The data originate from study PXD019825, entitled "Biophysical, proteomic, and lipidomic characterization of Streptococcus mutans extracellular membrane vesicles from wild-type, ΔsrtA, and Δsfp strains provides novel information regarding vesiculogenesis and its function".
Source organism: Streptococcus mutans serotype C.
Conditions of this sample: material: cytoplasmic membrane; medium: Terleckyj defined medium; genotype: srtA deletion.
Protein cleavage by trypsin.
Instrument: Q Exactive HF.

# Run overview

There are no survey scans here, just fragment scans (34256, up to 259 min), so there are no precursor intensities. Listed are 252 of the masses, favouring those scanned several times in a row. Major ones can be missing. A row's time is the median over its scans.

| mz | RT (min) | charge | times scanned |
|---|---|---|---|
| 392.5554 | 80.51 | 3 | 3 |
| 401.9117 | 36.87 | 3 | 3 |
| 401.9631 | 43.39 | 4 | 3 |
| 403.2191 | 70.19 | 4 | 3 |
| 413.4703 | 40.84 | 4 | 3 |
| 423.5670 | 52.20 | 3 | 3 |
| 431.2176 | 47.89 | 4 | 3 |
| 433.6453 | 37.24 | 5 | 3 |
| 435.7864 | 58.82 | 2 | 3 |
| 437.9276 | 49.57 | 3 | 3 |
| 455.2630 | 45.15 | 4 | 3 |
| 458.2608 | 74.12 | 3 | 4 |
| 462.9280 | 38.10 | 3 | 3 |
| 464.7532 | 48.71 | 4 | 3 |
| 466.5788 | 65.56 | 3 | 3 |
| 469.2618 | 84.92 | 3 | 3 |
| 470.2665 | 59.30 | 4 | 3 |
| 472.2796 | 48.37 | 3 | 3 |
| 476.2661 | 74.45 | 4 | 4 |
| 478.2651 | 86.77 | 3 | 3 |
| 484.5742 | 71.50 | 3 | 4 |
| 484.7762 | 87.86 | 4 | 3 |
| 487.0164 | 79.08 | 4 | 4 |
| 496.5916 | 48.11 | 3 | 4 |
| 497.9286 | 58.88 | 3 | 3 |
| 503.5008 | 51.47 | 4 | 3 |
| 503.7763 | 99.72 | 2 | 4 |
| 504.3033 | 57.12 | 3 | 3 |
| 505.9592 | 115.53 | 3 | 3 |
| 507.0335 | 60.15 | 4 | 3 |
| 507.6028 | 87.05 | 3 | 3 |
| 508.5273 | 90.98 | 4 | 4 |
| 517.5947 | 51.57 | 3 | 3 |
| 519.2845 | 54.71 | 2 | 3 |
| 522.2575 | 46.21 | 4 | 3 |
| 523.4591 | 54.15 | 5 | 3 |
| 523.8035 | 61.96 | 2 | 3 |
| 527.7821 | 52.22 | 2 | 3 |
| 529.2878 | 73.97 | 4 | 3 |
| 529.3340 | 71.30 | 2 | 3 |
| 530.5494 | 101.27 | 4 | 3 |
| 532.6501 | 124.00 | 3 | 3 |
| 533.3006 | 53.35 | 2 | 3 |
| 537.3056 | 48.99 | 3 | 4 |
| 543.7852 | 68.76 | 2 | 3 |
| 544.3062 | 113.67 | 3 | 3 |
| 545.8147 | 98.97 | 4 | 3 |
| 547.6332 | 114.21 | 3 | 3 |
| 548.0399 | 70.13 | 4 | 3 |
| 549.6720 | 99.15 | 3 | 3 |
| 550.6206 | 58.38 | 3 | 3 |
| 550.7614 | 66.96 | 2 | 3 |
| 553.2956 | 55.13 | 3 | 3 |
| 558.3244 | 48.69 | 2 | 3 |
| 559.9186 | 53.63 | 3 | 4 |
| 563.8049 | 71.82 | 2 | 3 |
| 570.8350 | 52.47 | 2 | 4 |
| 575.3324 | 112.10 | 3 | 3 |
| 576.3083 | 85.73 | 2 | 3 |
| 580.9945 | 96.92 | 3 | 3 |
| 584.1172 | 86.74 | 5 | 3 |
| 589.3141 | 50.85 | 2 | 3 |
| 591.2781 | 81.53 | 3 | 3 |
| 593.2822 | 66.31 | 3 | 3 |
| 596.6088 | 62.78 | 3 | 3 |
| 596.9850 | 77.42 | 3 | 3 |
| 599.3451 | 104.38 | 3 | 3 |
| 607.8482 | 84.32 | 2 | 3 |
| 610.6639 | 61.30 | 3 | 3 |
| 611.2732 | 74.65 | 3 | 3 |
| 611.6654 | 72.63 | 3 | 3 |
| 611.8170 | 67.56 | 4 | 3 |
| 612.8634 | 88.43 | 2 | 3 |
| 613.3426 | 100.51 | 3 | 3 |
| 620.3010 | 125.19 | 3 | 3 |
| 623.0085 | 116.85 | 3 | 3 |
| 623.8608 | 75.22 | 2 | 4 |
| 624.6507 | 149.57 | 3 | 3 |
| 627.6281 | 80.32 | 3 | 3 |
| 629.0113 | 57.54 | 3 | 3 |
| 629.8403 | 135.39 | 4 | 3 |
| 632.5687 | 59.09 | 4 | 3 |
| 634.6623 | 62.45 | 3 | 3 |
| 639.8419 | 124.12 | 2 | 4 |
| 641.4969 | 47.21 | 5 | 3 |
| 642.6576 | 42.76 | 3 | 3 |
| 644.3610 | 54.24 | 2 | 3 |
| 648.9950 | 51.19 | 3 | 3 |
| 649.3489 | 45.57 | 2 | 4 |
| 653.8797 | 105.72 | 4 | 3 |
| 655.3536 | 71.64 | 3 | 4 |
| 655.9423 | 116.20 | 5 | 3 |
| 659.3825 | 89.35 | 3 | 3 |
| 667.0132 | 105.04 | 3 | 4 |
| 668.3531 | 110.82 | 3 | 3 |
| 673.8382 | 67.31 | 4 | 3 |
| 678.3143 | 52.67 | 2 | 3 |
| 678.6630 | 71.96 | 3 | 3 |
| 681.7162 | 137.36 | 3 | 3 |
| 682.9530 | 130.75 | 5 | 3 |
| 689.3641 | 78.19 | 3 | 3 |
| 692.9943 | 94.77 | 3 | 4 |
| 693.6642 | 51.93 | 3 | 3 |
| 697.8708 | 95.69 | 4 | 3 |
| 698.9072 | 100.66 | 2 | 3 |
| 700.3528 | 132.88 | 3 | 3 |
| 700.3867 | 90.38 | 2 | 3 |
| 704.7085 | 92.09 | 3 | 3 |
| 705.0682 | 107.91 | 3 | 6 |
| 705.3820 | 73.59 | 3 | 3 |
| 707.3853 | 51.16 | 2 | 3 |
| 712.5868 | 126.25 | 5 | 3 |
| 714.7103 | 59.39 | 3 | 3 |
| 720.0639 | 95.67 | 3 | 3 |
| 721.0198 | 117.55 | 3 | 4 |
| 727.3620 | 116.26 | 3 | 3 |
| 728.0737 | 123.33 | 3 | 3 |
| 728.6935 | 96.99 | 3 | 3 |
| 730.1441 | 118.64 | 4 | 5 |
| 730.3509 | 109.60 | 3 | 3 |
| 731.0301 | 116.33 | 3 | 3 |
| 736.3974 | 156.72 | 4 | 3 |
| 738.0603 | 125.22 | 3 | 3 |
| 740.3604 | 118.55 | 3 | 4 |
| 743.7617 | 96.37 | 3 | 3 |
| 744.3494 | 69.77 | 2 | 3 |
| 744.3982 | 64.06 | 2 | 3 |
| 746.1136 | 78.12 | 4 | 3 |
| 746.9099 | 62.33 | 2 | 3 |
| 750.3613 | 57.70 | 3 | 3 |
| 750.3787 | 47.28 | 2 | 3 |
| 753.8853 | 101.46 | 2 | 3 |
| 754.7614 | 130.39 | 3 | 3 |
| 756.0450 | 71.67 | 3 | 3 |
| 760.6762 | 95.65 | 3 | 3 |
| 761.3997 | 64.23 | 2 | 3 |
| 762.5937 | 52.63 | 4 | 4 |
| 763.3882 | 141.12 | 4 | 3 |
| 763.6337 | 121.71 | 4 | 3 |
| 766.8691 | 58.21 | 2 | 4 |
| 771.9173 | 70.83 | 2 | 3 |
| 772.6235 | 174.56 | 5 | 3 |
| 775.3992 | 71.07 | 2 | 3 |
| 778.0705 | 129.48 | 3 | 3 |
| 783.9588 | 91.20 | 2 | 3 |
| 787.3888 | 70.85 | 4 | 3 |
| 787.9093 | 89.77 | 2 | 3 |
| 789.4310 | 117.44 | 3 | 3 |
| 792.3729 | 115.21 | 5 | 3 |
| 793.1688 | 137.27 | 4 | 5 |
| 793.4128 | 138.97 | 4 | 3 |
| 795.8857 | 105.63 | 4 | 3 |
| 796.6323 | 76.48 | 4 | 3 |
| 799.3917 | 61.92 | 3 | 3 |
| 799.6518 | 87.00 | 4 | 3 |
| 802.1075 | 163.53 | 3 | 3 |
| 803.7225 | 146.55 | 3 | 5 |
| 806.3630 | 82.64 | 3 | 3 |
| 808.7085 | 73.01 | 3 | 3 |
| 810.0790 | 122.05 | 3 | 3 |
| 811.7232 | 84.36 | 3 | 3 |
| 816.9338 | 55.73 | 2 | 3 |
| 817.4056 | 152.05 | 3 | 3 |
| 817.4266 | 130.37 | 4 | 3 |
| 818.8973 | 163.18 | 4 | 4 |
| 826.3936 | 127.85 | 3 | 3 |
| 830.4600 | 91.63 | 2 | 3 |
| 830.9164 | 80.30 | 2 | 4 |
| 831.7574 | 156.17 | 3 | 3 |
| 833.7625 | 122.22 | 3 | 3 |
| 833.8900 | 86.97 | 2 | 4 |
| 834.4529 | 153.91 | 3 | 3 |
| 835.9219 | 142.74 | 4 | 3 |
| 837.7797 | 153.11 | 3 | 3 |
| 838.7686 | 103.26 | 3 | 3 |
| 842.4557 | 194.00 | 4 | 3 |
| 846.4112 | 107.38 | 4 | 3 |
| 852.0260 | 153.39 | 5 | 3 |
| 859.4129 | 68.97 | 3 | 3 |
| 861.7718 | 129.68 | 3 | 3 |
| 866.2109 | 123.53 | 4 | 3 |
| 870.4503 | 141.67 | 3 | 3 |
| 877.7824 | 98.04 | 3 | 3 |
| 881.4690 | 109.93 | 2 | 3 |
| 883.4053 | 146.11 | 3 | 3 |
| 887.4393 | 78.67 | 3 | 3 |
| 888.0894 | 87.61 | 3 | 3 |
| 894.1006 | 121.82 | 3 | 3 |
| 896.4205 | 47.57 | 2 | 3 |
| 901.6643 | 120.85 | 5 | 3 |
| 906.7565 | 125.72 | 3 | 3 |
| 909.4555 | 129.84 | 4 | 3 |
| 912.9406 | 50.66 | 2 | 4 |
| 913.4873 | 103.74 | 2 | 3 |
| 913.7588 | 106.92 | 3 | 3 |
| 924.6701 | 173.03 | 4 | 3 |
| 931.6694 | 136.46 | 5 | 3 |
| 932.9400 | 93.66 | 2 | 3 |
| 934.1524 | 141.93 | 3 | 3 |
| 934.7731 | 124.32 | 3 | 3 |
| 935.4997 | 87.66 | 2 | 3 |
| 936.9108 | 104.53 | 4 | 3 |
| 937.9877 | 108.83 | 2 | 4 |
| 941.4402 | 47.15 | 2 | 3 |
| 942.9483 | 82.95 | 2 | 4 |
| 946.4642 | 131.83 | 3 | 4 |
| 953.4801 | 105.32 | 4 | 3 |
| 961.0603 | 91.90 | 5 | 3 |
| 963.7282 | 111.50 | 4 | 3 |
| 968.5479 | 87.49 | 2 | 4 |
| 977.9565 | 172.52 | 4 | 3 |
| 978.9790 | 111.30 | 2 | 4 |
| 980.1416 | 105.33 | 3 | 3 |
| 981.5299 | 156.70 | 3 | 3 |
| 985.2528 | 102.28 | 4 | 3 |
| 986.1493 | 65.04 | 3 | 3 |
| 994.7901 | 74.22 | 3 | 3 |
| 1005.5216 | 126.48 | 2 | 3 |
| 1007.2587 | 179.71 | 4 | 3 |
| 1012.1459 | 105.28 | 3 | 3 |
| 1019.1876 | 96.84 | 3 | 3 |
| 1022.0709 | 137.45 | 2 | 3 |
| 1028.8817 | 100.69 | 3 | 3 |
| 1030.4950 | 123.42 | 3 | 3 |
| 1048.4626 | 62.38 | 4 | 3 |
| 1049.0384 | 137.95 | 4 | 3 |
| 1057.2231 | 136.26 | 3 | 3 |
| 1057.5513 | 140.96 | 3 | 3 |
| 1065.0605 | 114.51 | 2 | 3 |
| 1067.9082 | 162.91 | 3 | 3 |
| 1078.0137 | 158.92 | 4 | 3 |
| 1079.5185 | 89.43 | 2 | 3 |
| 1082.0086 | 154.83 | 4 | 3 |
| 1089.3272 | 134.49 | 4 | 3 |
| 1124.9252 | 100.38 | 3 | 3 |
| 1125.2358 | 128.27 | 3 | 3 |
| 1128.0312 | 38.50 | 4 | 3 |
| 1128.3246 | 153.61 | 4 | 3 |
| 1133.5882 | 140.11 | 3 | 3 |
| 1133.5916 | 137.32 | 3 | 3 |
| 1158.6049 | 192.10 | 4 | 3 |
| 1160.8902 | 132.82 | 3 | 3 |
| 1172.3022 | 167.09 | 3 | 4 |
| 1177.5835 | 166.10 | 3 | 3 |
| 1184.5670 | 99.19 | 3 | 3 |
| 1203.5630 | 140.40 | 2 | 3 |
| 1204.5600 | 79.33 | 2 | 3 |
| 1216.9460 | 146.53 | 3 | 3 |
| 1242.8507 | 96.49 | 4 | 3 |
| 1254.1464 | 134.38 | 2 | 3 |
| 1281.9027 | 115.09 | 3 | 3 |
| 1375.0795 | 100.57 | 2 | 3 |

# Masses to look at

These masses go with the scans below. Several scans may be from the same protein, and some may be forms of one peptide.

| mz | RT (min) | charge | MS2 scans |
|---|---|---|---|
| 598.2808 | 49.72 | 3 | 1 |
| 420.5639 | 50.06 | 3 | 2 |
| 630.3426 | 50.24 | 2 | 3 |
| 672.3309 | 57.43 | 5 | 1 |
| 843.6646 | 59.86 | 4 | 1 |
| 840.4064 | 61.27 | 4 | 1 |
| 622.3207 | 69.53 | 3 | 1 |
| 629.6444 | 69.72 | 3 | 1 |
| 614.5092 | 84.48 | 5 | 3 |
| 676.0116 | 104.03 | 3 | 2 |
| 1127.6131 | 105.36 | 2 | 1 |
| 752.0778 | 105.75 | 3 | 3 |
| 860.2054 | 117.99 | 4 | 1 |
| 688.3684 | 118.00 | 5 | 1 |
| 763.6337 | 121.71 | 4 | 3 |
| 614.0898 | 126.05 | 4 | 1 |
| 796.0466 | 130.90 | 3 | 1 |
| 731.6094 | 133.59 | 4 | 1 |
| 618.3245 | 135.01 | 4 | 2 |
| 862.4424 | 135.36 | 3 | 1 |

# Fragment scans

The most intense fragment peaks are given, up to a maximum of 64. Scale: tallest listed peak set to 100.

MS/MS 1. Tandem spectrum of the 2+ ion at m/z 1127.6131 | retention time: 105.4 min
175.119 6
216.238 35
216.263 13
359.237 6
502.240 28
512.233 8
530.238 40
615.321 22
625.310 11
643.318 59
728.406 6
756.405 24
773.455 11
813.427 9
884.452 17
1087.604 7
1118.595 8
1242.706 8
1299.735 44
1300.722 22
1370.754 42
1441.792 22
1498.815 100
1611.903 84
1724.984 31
Top hit: SFTGHLLGAAGGVEAIATIEAIR
How sure: highly likely, 90%
Lower-ranked matches: -
Annotation: y(1)+ = 175.12 | y(3)+ = 359.24 | y(7)+ = 773.46 | y(12)+ = 1242.71 | y(13)+ = 1299.74 | y(14)+ = 1370.75 | y(15)+ = 1441.79 | y(16)+ = 1498.82 | y(17)+ = 1611.90 | y(18)+ = 1724.98 | b(5)+ = 530.24 | b(6)+ = 643.32 | b(7)+ = 756.41 | b(8)+ = 813.43 | b(9)+ = 884.45 | b(5)-H2O+ = 512.23 | b(6)-H2O+ = 625.31 | a(5)+ = 502.24 | a(6)+ = 615.32 | a(7)+ = 728.41 | precursor-H2O++ = 1118.60

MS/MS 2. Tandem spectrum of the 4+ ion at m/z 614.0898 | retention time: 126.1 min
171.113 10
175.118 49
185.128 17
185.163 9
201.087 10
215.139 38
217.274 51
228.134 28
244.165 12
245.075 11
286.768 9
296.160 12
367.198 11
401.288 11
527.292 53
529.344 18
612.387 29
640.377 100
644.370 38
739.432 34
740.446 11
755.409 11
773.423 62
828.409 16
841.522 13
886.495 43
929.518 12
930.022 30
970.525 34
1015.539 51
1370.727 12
Top hit: DRVGVIVSSGIGGLQELEDQIIR
How sure: almost certain, 99%
Lower-ranked matches: -
Annotation: y(1)+ = 175.12 | y(3)+ = 401.29 | y(4)+ = 529.34 | y(5)+ = 644.37 | y(7)+ = 886.50 | y(8)+ = 1015.54 | y(12)+ = 1370.73 | b(5)+ = 527.29 | b(6)+ = 640.38 | b(10)+ = 970.53 | y(6)-H2O+ = 755.41 | int GI = 171.11 | int GIG = 228.13 | int ED = 245.08

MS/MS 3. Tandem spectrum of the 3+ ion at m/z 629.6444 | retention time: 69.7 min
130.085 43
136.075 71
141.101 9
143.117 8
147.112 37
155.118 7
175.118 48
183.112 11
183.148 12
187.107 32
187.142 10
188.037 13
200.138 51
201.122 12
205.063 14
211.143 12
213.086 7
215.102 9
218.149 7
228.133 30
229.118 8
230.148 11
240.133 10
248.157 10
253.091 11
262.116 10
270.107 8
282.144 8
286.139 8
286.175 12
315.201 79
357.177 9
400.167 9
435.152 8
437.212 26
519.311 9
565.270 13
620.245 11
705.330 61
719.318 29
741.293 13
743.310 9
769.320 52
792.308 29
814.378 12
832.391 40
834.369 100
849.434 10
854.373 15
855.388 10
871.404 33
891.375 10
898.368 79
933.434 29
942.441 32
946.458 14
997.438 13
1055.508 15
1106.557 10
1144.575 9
Top hit: YGFHDVILAGGSEASITK plus a sodium ion in place of a proton (+21.982 Da), site not determined
How sure: highly likely, 90%
Lower-ranked matches: -
Annotation: y(1)+ = 147.11 | y(2)+ = 248.16 | y(5)+ = 519.31 | y(8)+ = 814.38 | y(9)+ = 871.40 | y(10)+ = 942.44 | y(11)+ = 1055.51 | b(5)+ = 620.25 | b(6)+ = 719.32 | b(7)+ = 832.39 | y(1)-NH3+ = 130.09 | y(2)-H2O+ = 230.15 | y(9)-NH3+ = 854.37 | imm. Y = 136.08

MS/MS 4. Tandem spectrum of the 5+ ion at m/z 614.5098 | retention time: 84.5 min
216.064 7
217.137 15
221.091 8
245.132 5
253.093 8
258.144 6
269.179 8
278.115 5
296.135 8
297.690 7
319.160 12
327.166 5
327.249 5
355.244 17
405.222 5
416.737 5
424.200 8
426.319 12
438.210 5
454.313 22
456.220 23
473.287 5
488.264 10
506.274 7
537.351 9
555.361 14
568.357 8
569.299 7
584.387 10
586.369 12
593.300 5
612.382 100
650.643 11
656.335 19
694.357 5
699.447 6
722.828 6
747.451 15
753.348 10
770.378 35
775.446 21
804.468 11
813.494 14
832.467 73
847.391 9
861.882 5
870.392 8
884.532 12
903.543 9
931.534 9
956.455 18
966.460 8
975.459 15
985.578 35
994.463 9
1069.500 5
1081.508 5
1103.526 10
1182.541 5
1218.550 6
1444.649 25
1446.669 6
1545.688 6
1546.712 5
Top hit: RVVVTGYGVTSPIGHTPEDFWNSLHDGK
How sure: almost certain, 99%
Lower-ranked matches: -
Annotation: y(3)+ = 319.16 | y(4)+ = 456.22 | y(5)+ = 569.30 | y(6)+ = 656.34 | y(7)+ = 770.38 | y(8)+ = 956.46 | y(9)+ = 1103.53 | y(10)+ = 1218.55 | y(12)+ = 1444.65 | y(12)++ = 722.83 | y(13)+ = 1545.69 | y(15)++ = 870.39 | y(17)++ = 975.46 | y(17)+++ = 650.64 | y(19)++ = 1069.50 | b(3)+ = 355.24 | b(4)+ = 454.31 | b(5)+ = 555.36 | b(6)+ = 612.38 | b(7)+ = 775.45 | b(8)+ = 832.47 | b(8)++ = 416.74 | b(9)+ = 931.53 | y(4)-H2O+ = 438.21 | y(7)-NH3+ = 753.35 | y(15)-NH3++ = 861.88 | y(17)-H2O++ = 966.46 | b(5)-H2O+ = 537.35 | b(5)-H2O++ = 269.18 | b(6)-H2O++ = 297.69 | a(3)+ = 327.25 | a(4)+ = 426.32 | a(6)+ = 584.39 | a(7)+ = 747.45 | a(8)+ = 804.47 | a(9)+ = 903.54 | int GY = 221.09 | int HD = 253.09 | int VTG = 258.14 | int GYG = 278.12 | int GHT = 296.14 | int PIGH = 405.22 | int PIGHT = 506.27

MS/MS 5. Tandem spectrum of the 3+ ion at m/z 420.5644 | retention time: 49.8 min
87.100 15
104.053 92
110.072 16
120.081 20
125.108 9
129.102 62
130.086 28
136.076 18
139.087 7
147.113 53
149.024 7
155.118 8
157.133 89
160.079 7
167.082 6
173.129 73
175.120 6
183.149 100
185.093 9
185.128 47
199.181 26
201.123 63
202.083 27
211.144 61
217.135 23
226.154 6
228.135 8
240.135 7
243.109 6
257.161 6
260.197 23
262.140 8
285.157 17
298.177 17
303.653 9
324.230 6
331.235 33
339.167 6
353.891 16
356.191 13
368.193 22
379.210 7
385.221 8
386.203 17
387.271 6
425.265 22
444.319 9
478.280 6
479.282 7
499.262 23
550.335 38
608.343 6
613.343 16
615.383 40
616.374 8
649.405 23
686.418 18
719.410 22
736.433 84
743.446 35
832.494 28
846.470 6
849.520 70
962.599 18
Top hit: ALSNMGAGNIALK
How sure: almost certain, 99%
Lower-ranked matches: -
Annotation: y(1)+ = 147.11 | y(2)+ = 260.20 | y(3)+ = 331.24 | y(4)+ = 444.32 | y(6)+ = 615.38 | y(7)+ = 686.42 | y(8)+ = 743.45 | b(2)+ = 185.13 | b(4)+ = 386.20 | y(1)-H2O+ = 129.10 | y(1)-NH3+ = 130.09 | b(4)-H2O+ = 368.19 | a(2)+ = 157.13 | int AGN = 243.11 | int GNI = 285.16 | int AGNI = 356.19 | imm. M = 104.05

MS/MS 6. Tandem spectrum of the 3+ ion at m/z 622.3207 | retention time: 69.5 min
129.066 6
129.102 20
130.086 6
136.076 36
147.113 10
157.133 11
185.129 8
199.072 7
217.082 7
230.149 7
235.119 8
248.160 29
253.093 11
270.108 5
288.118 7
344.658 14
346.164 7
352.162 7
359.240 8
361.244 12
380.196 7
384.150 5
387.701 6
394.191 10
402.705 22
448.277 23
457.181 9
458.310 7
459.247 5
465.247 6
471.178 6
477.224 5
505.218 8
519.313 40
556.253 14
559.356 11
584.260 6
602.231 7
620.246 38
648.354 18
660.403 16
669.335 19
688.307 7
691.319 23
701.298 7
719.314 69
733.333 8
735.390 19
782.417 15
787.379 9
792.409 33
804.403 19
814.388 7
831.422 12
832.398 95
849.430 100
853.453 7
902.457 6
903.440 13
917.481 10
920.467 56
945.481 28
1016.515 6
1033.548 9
Against scan 3, this peptide measures about 21.97 Da lighter. Shared peaks include scan 3's b(5)+, b(6)+, b(7)+, y(1)+, y(2)+ and y(5)+. Moved by the same mass: scan 3's y(8)+ to 792.41, y(9)+ to 849.43, y(10)+ to 920.47, y(11)+ to 1033.55.
Top hit: YGFHDVILAGGSEASITK
How sure: almost certain, 99%
Lower-ranked matches: -
Annotation: y(1)+ = 147.11 | y(2)+ = 248.16 | y(3)+ = 361.24 | y(4)+ = 448.28 | y(5)+ = 519.31 | y(6)+ = 648.35 | y(7)+ = 735.39 | y(8)+ = 792.41 | y(9)+ = 849.43 | y(10)+ = 920.47 | y(11)+ = 1033.55 | b(4)+ = 505.22 | b(5)+ = 620.25 | b(6)+ = 719.31 | b(7)+ = 832.40 | b(8)+ = 945.48 | b(9)+ = 1016.52 | y(1)-H2O+ = 129.10 | y(1)-NH3+ = 130.09 | y(2)-H2O+ = 230.15 | y(8)-H2O++ = 387.70 | y(9)-H2O+ = 831.42 | y(10)-H2O+ = 902.46 | y(10)-NH3+ = 903.44 | b(5)-H2O+ = 602.23 | b(6)-H2O+ = 701.30 | b(7)-H2O+ = 814.39 | a(4)+ = 477.22 | a(6)+ = 691.32 | a(7)+ = 804.40 | a(8)+ = 917.48 | int AG = 129.07 | int LA-CO = 157.13 | int LA = 185.13 | int SE-H2O = 199.07 | int SE = 217.08 | int HD = 253.09 | int SEA-H2O = 270.11 | int SEA = 288.12 | int HDV = 352.16 | int GFHD = 457.18 | int HDVI = 465.25 | imm. Y = 136.08
Looks chimeric with: SKPHVNIGTIGHVDHGKTTLTAAITTVLAR, charge 5, m/z 622.55; its peaks: y(3)+ = 359.24 | y(4)+ = 458.31 | y(5)+ = 559.36 | y(6)+ = 660.40

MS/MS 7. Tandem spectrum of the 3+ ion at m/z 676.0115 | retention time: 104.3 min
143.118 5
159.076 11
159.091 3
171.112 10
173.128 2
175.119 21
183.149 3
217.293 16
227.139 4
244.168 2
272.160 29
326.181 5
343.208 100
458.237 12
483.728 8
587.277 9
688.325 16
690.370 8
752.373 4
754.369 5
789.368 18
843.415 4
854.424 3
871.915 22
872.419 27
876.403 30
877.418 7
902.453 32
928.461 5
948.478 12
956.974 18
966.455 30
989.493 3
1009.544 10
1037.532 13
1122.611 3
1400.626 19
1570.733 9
Top hit: not identified

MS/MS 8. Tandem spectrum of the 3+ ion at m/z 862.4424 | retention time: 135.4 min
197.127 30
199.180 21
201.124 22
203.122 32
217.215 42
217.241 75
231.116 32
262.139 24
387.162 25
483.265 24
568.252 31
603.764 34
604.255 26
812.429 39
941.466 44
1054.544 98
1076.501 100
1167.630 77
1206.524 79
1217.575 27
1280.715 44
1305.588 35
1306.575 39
Top hit: DRN(deam)GFVMGEGAAVLILESLEHAQK
How sure: highly likely, 85%
Lower-ranked matches: -
Annotation: y(4)+ = 483.27 | y(7)+ = 812.43 | y(8)+ = 941.47 | y(9)+ = 1054.54 | y(10)+ = 1167.63 | y(11)+ = 1280.72 | b(3)+ = 387.16 | b(11)++ = 568.25 | b(12)+ = 1206.52 | b(12)++ = 603.76 | b(13)+ = 1305.59 | int SL = 201.12 | int VM-CO = 203.12 | int VM = 231.12

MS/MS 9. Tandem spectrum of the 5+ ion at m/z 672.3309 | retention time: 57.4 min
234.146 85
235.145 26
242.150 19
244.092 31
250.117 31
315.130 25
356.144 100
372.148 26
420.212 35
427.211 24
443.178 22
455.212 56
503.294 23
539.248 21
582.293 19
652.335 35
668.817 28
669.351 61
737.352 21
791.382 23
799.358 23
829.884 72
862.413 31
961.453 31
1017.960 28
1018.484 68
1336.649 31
Top hit: LAINEAGISPEEVNYVNAHGTSTQANEKGESK
How sure: highly likely, 90%
Lower-ranked matches: -
Annotation: y(2)+ = 234.15 | y(4)+ = 420.21 | y(7)+ = 791.38 | y(8)+ = 862.41 | y(12)+++ = 427.21 | y(13)+ = 1336.65 | y(13)++ = 668.82 | y(14)++ = 737.35 | y(16)++ = 829.88 | y(19)++ = 1017.96 | b(7)+ = 669.35 | b(7)-NH3+ = 652.34 | int AGI = 242.15 | int NE = 244.09 | int NEA = 315.13 | int PEE = 356.14 | int NEAG = 372.15 | int SPEE = 443.18 | int PEEV = 455.21

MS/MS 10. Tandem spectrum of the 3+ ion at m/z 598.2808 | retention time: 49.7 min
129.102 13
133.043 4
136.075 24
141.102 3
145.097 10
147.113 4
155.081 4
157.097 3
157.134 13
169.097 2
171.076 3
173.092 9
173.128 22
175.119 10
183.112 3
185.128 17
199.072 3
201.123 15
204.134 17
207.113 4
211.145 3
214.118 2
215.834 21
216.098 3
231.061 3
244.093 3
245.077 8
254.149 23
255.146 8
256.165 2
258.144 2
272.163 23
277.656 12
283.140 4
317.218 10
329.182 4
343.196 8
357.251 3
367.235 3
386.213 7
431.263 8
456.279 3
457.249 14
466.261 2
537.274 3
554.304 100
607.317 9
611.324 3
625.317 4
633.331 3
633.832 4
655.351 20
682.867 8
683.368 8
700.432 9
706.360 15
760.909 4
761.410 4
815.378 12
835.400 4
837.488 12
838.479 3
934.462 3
Top hit: not identified

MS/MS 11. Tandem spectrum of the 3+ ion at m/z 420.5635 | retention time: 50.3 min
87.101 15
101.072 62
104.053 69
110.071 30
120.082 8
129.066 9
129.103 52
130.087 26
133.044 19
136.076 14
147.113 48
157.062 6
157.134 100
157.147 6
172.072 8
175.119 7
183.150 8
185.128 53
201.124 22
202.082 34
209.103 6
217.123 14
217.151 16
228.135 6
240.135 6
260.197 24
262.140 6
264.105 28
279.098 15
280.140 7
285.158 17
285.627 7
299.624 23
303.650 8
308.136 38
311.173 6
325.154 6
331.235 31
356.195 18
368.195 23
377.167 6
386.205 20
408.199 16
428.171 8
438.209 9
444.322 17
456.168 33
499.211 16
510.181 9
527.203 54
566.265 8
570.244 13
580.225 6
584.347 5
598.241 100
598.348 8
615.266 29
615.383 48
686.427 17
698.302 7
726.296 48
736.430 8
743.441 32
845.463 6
The same precursor as scan 5. Recurring here: that scan's b(4)+, y(1)+, y(2)+, y(3)+, y(4)+, y(6)+, y(7)+ and y(8)+.
Top hit: ALSNMGAGNIALK
How sure: almost certain, 99%
Lower-ranked matches: -
Annotation: y(1)+ = 147.11 | y(2)+ = 260.20 | y(3)+ = 331.24 | y(4)+ = 444.32 | y(6)+ = 615.38 | y(7)+ = 686.43 | y(8)+ = 743.44 | b(2)+ = 185.13 | b(4)+ = 386.21 | y(1)-H2O+ = 129.10 | y(1)-NH3+ = 130.09 | b(4)-H2O+ = 368.20 | a(2)+ = 157.13 | int GNI = 285.16 | int AGNI = 356.20 | imm. M = 104.05

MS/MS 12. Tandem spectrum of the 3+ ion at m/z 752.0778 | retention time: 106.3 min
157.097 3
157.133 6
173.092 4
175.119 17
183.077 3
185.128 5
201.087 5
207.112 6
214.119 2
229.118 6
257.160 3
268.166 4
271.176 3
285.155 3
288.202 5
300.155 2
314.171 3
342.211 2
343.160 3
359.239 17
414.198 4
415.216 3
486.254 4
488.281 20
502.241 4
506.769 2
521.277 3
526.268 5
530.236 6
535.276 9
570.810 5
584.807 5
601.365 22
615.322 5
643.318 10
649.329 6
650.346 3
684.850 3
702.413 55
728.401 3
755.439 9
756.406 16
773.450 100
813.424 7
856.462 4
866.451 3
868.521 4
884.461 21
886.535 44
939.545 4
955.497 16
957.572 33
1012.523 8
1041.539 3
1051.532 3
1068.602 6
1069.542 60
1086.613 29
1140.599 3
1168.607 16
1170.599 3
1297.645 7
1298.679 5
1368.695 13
Same neutral mass as scan 1, at another charge. The peaks in common include that scan's b(5)+, b(6)+, b(7)+, b(8)+, b(9)+, y(1)+, y(3)+ and y(7)+.
Top hit: SFTGHLLGAAGGVEAIATIEAIR
How sure: almost certain, 99%
Lower-ranked matches: -
Annotation: y(1)+ = 175.12 | y(2)+ = 288.20 | y(3)+ = 359.24 | y(4)+ = 488.28 | y(5)+ = 601.37 | y(6)+ = 702.41 | y(7)+ = 773.45 | y(8)+ = 886.54 | y(9)+ = 957.57 | y(10)+ = 1086.61 | b(5)+ = 530.24 | b(6)+ = 643.32 | b(7)+ = 756.41 | b(8)+ = 813.42 | b(9)+ = 884.46 | b(10)+ = 955.50 | b(11)+ = 1012.52 | b(12)+ = 1069.54 | b(12)++ = 535.28 | b(13)+ = 1168.61 | b(13)++ = 584.81 | b(14)+ = 1297.65 | b(14)++ = 649.33 | b(15)+ = 1368.70 | b(15)++ = 684.85 | y(2)-NH3+ = 271.18 | y(3)-NH3+ = 342.21 | y(7)-H2O+ = 755.44 | y(8)-H2O+ = 868.52 | y(10)-H2O+ = 1068.60 | b(9)-H2O+ = 866.45 | b(12)-H2O+ = 1051.53 | b(12)-H2O++ = 526.27 | a(2)+ = 207.11 | a(5)+ = 502.24 | a(6)+ = 615.32 | a(9)+ = 856.46 | a(12)+ = 1041.54 | int GV = 157.10 | int AI-CO = 157.13 | int AT = 173.09 | int EA-H2O = 183.08 | int AI = 185.13 | int EA = 201.09 | int GGV = 214.12 | int VE = 229.12 | int AGGV = 285.16 | int VEA = 300.16 | int EAI = 314.17 | int GGVE = 343.16 | int ATIE = 415.22

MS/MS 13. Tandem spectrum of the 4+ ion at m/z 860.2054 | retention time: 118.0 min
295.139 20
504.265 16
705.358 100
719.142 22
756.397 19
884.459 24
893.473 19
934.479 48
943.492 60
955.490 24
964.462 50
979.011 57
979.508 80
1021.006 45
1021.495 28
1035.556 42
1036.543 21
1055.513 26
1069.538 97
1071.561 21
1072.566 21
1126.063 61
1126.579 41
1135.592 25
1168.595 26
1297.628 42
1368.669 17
Relative to scan 12, the neutral mass is about 1183.58 Da heavier. Shared peaks include scan 12's b(7)+, b(9)+, b(10)+, b(12)+, b(13)+, b(14)+ and b(15)+.
Top hit: SFTGHLLGAAGGVEAIATIEAIRNHFVPMTAGTK
How sure: highly likely, 90%
Lower-ranked matches: -
Annotation: y(7)+ = 705.36 | y(17)++ = 943.49 | y(18)++ = 979.01 | y(19)++ = 1035.56 | y(21)++ = 1135.59 | b(7)+ = 756.40 | b(9)+ = 884.46 | b(10)+ = 955.49 | b(12)+ = 1069.54 | b(13)+ = 1168.60 | b(14)+ = 1297.63 | b(15)+ = 1368.67 | y(9)-NH3+ = 934.48 | y(21)-H2O++ = 1126.58 | y(18)++ iso1 = 979.51

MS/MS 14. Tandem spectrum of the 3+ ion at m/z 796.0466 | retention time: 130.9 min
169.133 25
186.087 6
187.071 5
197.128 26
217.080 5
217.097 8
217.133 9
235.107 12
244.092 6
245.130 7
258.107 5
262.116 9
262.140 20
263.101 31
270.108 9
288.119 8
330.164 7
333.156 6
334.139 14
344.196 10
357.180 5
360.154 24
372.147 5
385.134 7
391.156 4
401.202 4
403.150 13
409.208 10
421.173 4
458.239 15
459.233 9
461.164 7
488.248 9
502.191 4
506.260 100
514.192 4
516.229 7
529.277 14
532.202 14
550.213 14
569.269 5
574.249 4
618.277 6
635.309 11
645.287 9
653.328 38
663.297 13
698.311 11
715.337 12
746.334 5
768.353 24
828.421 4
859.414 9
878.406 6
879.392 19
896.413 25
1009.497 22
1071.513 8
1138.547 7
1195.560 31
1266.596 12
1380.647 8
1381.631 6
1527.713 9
Top hit: FDASEIPVFNAGEIQDFPFDK
How sure: almost certain, 99%
Lower-ranked matches: -
Annotation: y(2)+ = 262.14 | y(3)+ = 409.21 | y(4)+ = 506.26 | y(5)+ = 653.33 | y(6)+ = 768.35 | y(7)+ = 896.41 | y(8)+ = 1009.50 | y(9)+ = 1138.55 | y(10)+ = 1195.56 | y(11)+ = 1266.60 | y(12)+ = 1380.65 | y(13)+ = 1527.71 | b(2)+ = 263.10 | b(3)+ = 334.14 | b(4)+ = 421.17 | b(5)+ = 550.21 | b(6)+ = 663.30 | b(8)+ = 859.41 | y(4)-H2O+ = 488.25 | y(7)-H2O+ = 878.41 | y(7)-NH3+ = 879.39 | b(5)-H2O+ = 532.20 | b(6)-H2O+ = 645.29 | a(2)+ = 235.11 | int PV-CO = 169.13 | int NA = 186.09 | int DA = 187.07 | int PV = 197.13 | int SE = 217.08 | int FP-CO = 217.13 | int QD = 244.09 | int FP = 245.13 | int AGE = 258.11 | int FN = 262.12 | int ASE-H2O = 270.11 | int ASE = 288.12 | int SEI = 330.16 | int FNA = 333.16 | int PVF = 344.20 | int DFP = 360.15 | int ASEI = 401.20 | int PVFN = 458.24 | int PVFNA = 529.28

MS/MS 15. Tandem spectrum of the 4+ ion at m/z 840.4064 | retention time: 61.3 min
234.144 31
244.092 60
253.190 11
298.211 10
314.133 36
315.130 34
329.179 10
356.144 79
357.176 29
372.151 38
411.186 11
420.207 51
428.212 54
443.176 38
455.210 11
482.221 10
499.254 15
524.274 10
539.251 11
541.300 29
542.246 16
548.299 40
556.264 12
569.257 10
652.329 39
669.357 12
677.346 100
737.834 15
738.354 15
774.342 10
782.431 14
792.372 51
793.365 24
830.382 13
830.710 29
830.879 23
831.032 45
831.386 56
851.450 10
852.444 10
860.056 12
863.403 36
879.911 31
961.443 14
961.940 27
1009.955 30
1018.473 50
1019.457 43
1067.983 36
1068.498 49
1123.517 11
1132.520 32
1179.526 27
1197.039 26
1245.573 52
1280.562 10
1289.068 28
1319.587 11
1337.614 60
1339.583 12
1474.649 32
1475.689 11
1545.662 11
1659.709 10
Compared with scan 9, this peptide measures about 0.98 Da heavier. Recurring here: scan 9's b(7)+, y(2)+ and y(4)+. Shifted by that mass, divided by the ion's charge: scan 9's y(7)+ to 792.37, y(8)+ to 863.40, y(13)+ to 1337.61, y(14)++ to 737.83, y(16)++ to 830.38.
Top hit: LAINEAGISPEEVNYVNAHGTSTQAN(deam)EKGESK
How sure: almost certain, 99%
Lower-ranked matches: -
Annotation: y(2)+ = 234.14 | y(4)+ = 420.21 | y(5)+ = 548.30 | y(6)+ = 677.35 | y(7)+ = 792.37 | y(8)+ = 863.40 | y(11)+ = 1179.53 | y(13)+ = 1337.61 | y(14)+ = 1474.65 | y(14)++ = 737.83 | y(16)++ = 830.38 | y(17)++ = 879.91 | y(18)++ = 961.44 | y(19)++ = 1018.47 | y(20)++ = 1067.98 | y(21)++ = 1132.52 | y(22)++ = 1197.04 | y(23)++ = 1245.57 | y(23)+++ = 830.71 | y(24)++ = 1289.07 | b(3)+ = 298.21 | b(5)+ = 541.30 | b(7)+ = 669.36 | b(8)+ = 782.43 | y(13)-H2O+ = 1319.59 | y(19)-NH3++ = 1009.96 | y(21)-H2O++ = 1123.52 | y(24)-NH3++ = 1280.56 | b(5)-NH3+ = 524.27 | b(7)-NH3+ = 652.33 | b(9)-H2O+ = 851.45 | b(9)-NH3+ = 852.44 | int NE = 244.09 | int SPE = 314.13 | int NEA = 315.13 | int AGIS = 329.18 | int PEE = 356.14 | int INE = 357.18 | int NEAG = 372.15 | int AINE = 428.21 | int SPEE = 443.18 | int PEEV = 455.21 | int PEEVN = 569.26 | y(16)++ iso1 = 830.88 | y(18)++ iso1 = 961.94

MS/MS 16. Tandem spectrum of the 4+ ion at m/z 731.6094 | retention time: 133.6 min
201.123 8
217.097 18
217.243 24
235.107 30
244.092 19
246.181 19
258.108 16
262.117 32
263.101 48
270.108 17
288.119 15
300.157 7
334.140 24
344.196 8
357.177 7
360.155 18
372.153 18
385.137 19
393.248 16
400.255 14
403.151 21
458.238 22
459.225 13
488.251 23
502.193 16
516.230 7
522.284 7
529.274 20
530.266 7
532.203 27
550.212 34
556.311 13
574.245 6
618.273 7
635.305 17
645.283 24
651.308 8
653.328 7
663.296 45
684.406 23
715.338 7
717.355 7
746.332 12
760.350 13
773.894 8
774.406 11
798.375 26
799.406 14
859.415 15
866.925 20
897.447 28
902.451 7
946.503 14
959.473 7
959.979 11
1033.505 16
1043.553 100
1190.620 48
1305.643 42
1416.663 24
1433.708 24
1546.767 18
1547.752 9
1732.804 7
Compared with scan 14, the neutral mass is about 537.29 Da heavier. The peaks in common include scan 14's b(2)+, b(3)+, b(5)+, b(6)+ and b(8)+. Shifted by that mass: scan 14's y(3)+ to 946.50 (y(7)+ here), y(4)+ to 1043.55 (y(8)+ here), y(5)+ to 1190.62 (y(9)+ here), y(6)+ to 1305.64 (y(10)+ here), y(7)+ to 1433.71 (y(11)+ here).
Top hit: FDASEIPVFNAGEIQDFPFDKYFVK
How sure: almost certain, 99%
Lower-ranked matches: -
Annotation: y(2)+ = 246.18 | y(3)+ = 393.25 | y(4)+ = 556.31 | y(5)+ = 684.41 | y(7)+ = 946.50 | y(8)+ = 1043.55 | y(8)++ = 522.28 | y(9)+ = 1190.62 | y(10)+ = 1305.64 | y(10)++ = 653.33 | y(11)+ = 1433.71 | y(11)++ = 717.36 | y(12)++ = 773.89 | y(14)++ = 866.93 | y(15)++ = 902.45 | y(16)++ = 959.47 | b(2)+ = 263.10 | b(3)+ = 334.14 | b(5)+ = 550.21 | b(6)+ = 663.30 | b(7)+ = 760.35 | b(8)+ = 859.42 | y(11)-NH3+ = 1416.66 | b(5)-H2O+ = 532.20 | b(6)-H2O+ = 645.28 | a(2)+ = 235.11 | a(6)+ = 635.31 | int QD = 244.09 | int AGE = 258.11 | int FN = 262.12 | int ASE-H2O = 270.11 | int ASE = 288.12 | int GEI = 300.16 | int PVF = 344.20 | int IQD = 357.18 | int DFP = 360.16 | int NAGE = 372.15 | int PVFN = 458.24 | int PFDK = 488.25 | int PVFNA = 529.27 | int PFDKY = 651.31 | int PFDKYF = 798.38 | y(16)++ iso1 = 959.98

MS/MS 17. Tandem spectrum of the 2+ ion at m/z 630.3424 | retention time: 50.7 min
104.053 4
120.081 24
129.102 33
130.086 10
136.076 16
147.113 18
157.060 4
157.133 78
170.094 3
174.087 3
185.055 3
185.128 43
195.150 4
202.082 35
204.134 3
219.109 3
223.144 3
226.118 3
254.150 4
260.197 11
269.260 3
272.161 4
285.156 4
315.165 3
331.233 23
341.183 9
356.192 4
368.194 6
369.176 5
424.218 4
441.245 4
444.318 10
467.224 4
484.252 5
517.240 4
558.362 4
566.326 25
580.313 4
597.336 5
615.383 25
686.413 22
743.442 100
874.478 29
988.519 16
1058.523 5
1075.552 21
Same neutral mass as scan 5, in a different charge state. The peaks in common include scan 5's b(2)+, y(1)+, y(2)+, y(3)+, y(4)+, y(6)+, y(7)+ and y(8)+.
Top hit: ALSNMGAGNIALK
How sure: almost certain, 99%
Lower-ranked matches: -
Annotation: y(1)+ = 147.11 | y(2)+ = 260.20 | y(3)+ = 331.23 | y(4)+ = 444.32 | y(5)+ = 558.36 | y(6)+ = 615.38 | y(7)+ = 686.41 | y(8)+ = 743.44 | y(9)+ = 874.48 | y(10)+ = 988.52 | y(11)+ = 1075.55 | b(2)+ = 185.13 | b(3)+ = 272.16 | b(5)+ = 517.24 | y(1)-H2O+ = 129.10 | y(1)-NH3+ = 130.09 | y(11)-NH3+ = 1058.52 | b(3)-H2O+ = 254.15 | b(4)-H2O+ = 368.19 | b(4)-NH3+ = 369.18 | a(2)+ = 157.13 | int SN-CO = 174.09 | int SN = 202.08 | int GNI = 285.16 | int LSN = 315.17 | int AGNI = 356.19 | imm. M = 104.05

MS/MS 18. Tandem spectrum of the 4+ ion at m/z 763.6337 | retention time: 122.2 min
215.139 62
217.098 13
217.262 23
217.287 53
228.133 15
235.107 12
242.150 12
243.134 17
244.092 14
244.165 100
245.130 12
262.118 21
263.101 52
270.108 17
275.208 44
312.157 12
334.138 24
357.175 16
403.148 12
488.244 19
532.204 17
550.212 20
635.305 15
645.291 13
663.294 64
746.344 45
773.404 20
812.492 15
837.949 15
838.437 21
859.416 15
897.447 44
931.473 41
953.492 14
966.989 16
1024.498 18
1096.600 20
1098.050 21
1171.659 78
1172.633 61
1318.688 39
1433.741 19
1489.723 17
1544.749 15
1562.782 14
Relative to scan 16, this peptide measures about 128.10 Da heavier. Recurring here: scan 16's b(2)+, b(3)+, b(5)+, b(6)+ and b(8)+. Shifted by that mass, divided by the ion's charge: that scan's y(5)+ to 812.49 (y(6)+ here), y(8)+ to 1171.66 (y(9)+ here), y(10)+ to 1433.74 (y(11)+ here), y(12)++ to 837.95 (y(13)++ here).
Top hit: FDASEIPVFNAGEIQDFPFDKYFVKK
How sure: highly likely, 90%
Lower-ranked matches: -
Annotation: y(2)+ = 275.21 | y(6)+ = 812.49 | y(9)+ = 1171.66 | y(11)+ = 1433.74 | y(13)++ = 837.95 | b(2)+ = 263.10 | b(3)+ = 334.14 | b(5)+ = 550.21 | b(6)+ = 663.29 | b(8)+ = 859.42 | y(12)-NH3+ = 1544.75 | b(5)-H2O+ = 532.20 | b(6)-H2O+ = 645.29 | a(2)+ = 235.11 | a(6)+ = 635.31 | int IQD = 357.18

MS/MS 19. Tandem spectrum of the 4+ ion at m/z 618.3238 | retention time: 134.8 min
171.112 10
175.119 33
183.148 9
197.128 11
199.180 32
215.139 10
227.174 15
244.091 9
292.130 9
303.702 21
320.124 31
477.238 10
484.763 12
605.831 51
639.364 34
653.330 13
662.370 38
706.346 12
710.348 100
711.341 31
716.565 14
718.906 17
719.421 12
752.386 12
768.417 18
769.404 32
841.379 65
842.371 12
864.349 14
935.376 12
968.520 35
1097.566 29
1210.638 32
Top hit: N(deam)GFVMGEGAAVLILESLEHAQKR
How sure: highly likely, 95%
Lower-ranked matches: -
Annotation: y(1)+ = 175.12 | y(5)+ = 639.36 | y(6)+ = 768.42 | y(8)+ = 968.52 | y(8)++ = 484.76 | y(9)+ = 1097.57 | y(10)+ = 1210.64 | y(10)++ = 605.83 | y(11)++ = 662.37 | y(12)++ = 718.91 | b(3)+ = 320.12 | b(9)+ = 864.35 | b(10)+ = 935.38 | a(3)+ = 292.13 | int AV = 171.11 | int LI-CO = 199.18 | int LI = 227.17 | int GEG = 244.09

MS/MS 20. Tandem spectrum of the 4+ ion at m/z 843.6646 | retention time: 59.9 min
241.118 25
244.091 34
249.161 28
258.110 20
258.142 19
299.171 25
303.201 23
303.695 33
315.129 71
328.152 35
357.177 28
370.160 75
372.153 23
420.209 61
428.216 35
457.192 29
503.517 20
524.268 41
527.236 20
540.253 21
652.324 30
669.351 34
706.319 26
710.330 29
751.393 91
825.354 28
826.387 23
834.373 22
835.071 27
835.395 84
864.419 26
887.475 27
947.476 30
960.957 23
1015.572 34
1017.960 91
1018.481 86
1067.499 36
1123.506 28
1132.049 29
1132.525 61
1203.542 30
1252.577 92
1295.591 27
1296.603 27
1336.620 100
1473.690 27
Top hit: LAINEAGISPEE(me)VNYVNAHGTSTQANEKGESK
How sure: less likely, 20%
Lower-ranked matches: LAINEAGISPE(me)EVNYVNAHGTSTQANEKGESK - less likely, 20%
Annotation (best match): y(4)+ = 420.21 | y(13)+ = 1336.62 | y(14)+ = 1473.69 | y(18)++ = 960.96 | y(19)++ = 1017.96 | y(20)++ = 1067.50 | y(22)++ = 1203.54 | y(23)+++ = 835.07 | y(24)++ = 1295.59 | b(7)+ = 669.35 | b(19)++ = 1018.48 | b(5)-NH3+ = 524.27 | b(7)-NH3+ = 652.32 | b(22)-H2O++ = 1132.05 | b(22)-NH3++ = 1132.53 | int GIS = 258.14 | int NEA = 315.13 | int INE = 357.18 | int PEE(me) = 370.16 | int SPEE(me) = 457.19

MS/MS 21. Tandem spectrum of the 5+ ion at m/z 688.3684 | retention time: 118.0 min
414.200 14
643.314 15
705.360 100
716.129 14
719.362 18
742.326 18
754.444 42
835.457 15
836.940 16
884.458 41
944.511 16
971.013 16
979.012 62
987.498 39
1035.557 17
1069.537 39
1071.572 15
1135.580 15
Same neutral mass as scan 13, in a different charge state and at about the same time. Recurring here: that scan's b(9)+, b(12)+, y(7)+, y(18)++, y(19)++ and y(21)++.
Top hit: SFTGHLLGAAGGVEAIATIEAIRNHFVPMTAGTK
How sure: about even, 60%
Lower-ranked matches: -
Annotation: y(7)+ = 705.36 | y(18)++ = 979.01 | y(19)++ = 1035.56 | y(21)++ = 1135.58 | b(6)+ = 643.31 | b(9)+ = 884.46 | b(12)+ = 1069.54

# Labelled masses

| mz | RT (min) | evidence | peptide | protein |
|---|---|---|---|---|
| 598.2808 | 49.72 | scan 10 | no label | - |
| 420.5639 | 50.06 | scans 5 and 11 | ALSNMGAGNIALK | fabF |
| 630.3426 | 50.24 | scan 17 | ALSNMGAGNIALK | fabF |
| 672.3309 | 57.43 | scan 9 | LAINEAGISPEEVNYVNAHGTSTQANEKGESK | fabF |
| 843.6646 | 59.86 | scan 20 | LAINEAGISPEE(me)VNYVNAHGTSTQANEKGESK (only a guess) | fabF, if the peptide is right |
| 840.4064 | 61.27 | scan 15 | LAINEAGISPEEVNYVNAHGTSTQAN(deam)EKGESK | fabF |
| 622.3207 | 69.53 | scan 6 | YGFHDVILAGGSEASITK | fabF |
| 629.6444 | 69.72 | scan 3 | YGFHDVILAGGSEASITK, carrying a sodium ion in place of a proton (+21.982 Da) at an undetermined site | fabF |
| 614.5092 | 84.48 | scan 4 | RVVVTGYGVTSPIGHTPEDFWNSLHDGK | fabF |
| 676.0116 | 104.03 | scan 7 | no label | - |
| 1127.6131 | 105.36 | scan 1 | SFTGHLLGAAGGVEAIATIEAIR | fabF |
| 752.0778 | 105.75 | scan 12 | SFTGHLLGAAGGVEAIATIEAIR | fabF |
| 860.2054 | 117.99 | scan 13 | SFTGHLLGAAGGVEAIATIEAIRNHFVPMTAGTK | fabF |
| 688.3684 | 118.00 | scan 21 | SFTGHLLGAAGGVEAIATIEAIRNHFVPMTAGTK (uncertain) | fabF, if the peptide is right |
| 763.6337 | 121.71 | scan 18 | FDASEIPVFNAGEIQDFPFDKYFVKK | fabF |
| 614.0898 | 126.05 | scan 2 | DRVGVIVSSGIGGLQELEDQIIR | fabF |
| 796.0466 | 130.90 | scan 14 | FDASEIPVFNAGEIQDFPFDK | fabF |
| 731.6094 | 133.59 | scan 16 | FDASEIPVFNAGEIQDFPFDKYFVK | fabF |
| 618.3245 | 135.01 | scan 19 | N(deam)GFVMGEGAAVLILESLEHAQKR | fabF |
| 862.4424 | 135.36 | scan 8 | DRN(deam)GFVMGEGAAVLILESLEHAQK | fabF |

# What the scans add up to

- Scans 1, 2, 3, 4, 5, 6, 8, 9, 11, 12, 13, 14, 15, 16, 17, 18 and 19: 12 peptides of 3-oxoacyl-[acyl-carrier-protein] synthase 2 (fabF, A0AAX1K2D4). These scans cover residues 5-32, 41-66, 99-121, 138-150, 180-197, 225-249, 285-316 and 333-366 of its 410 residues. Scans 20 and 21 may belong here too.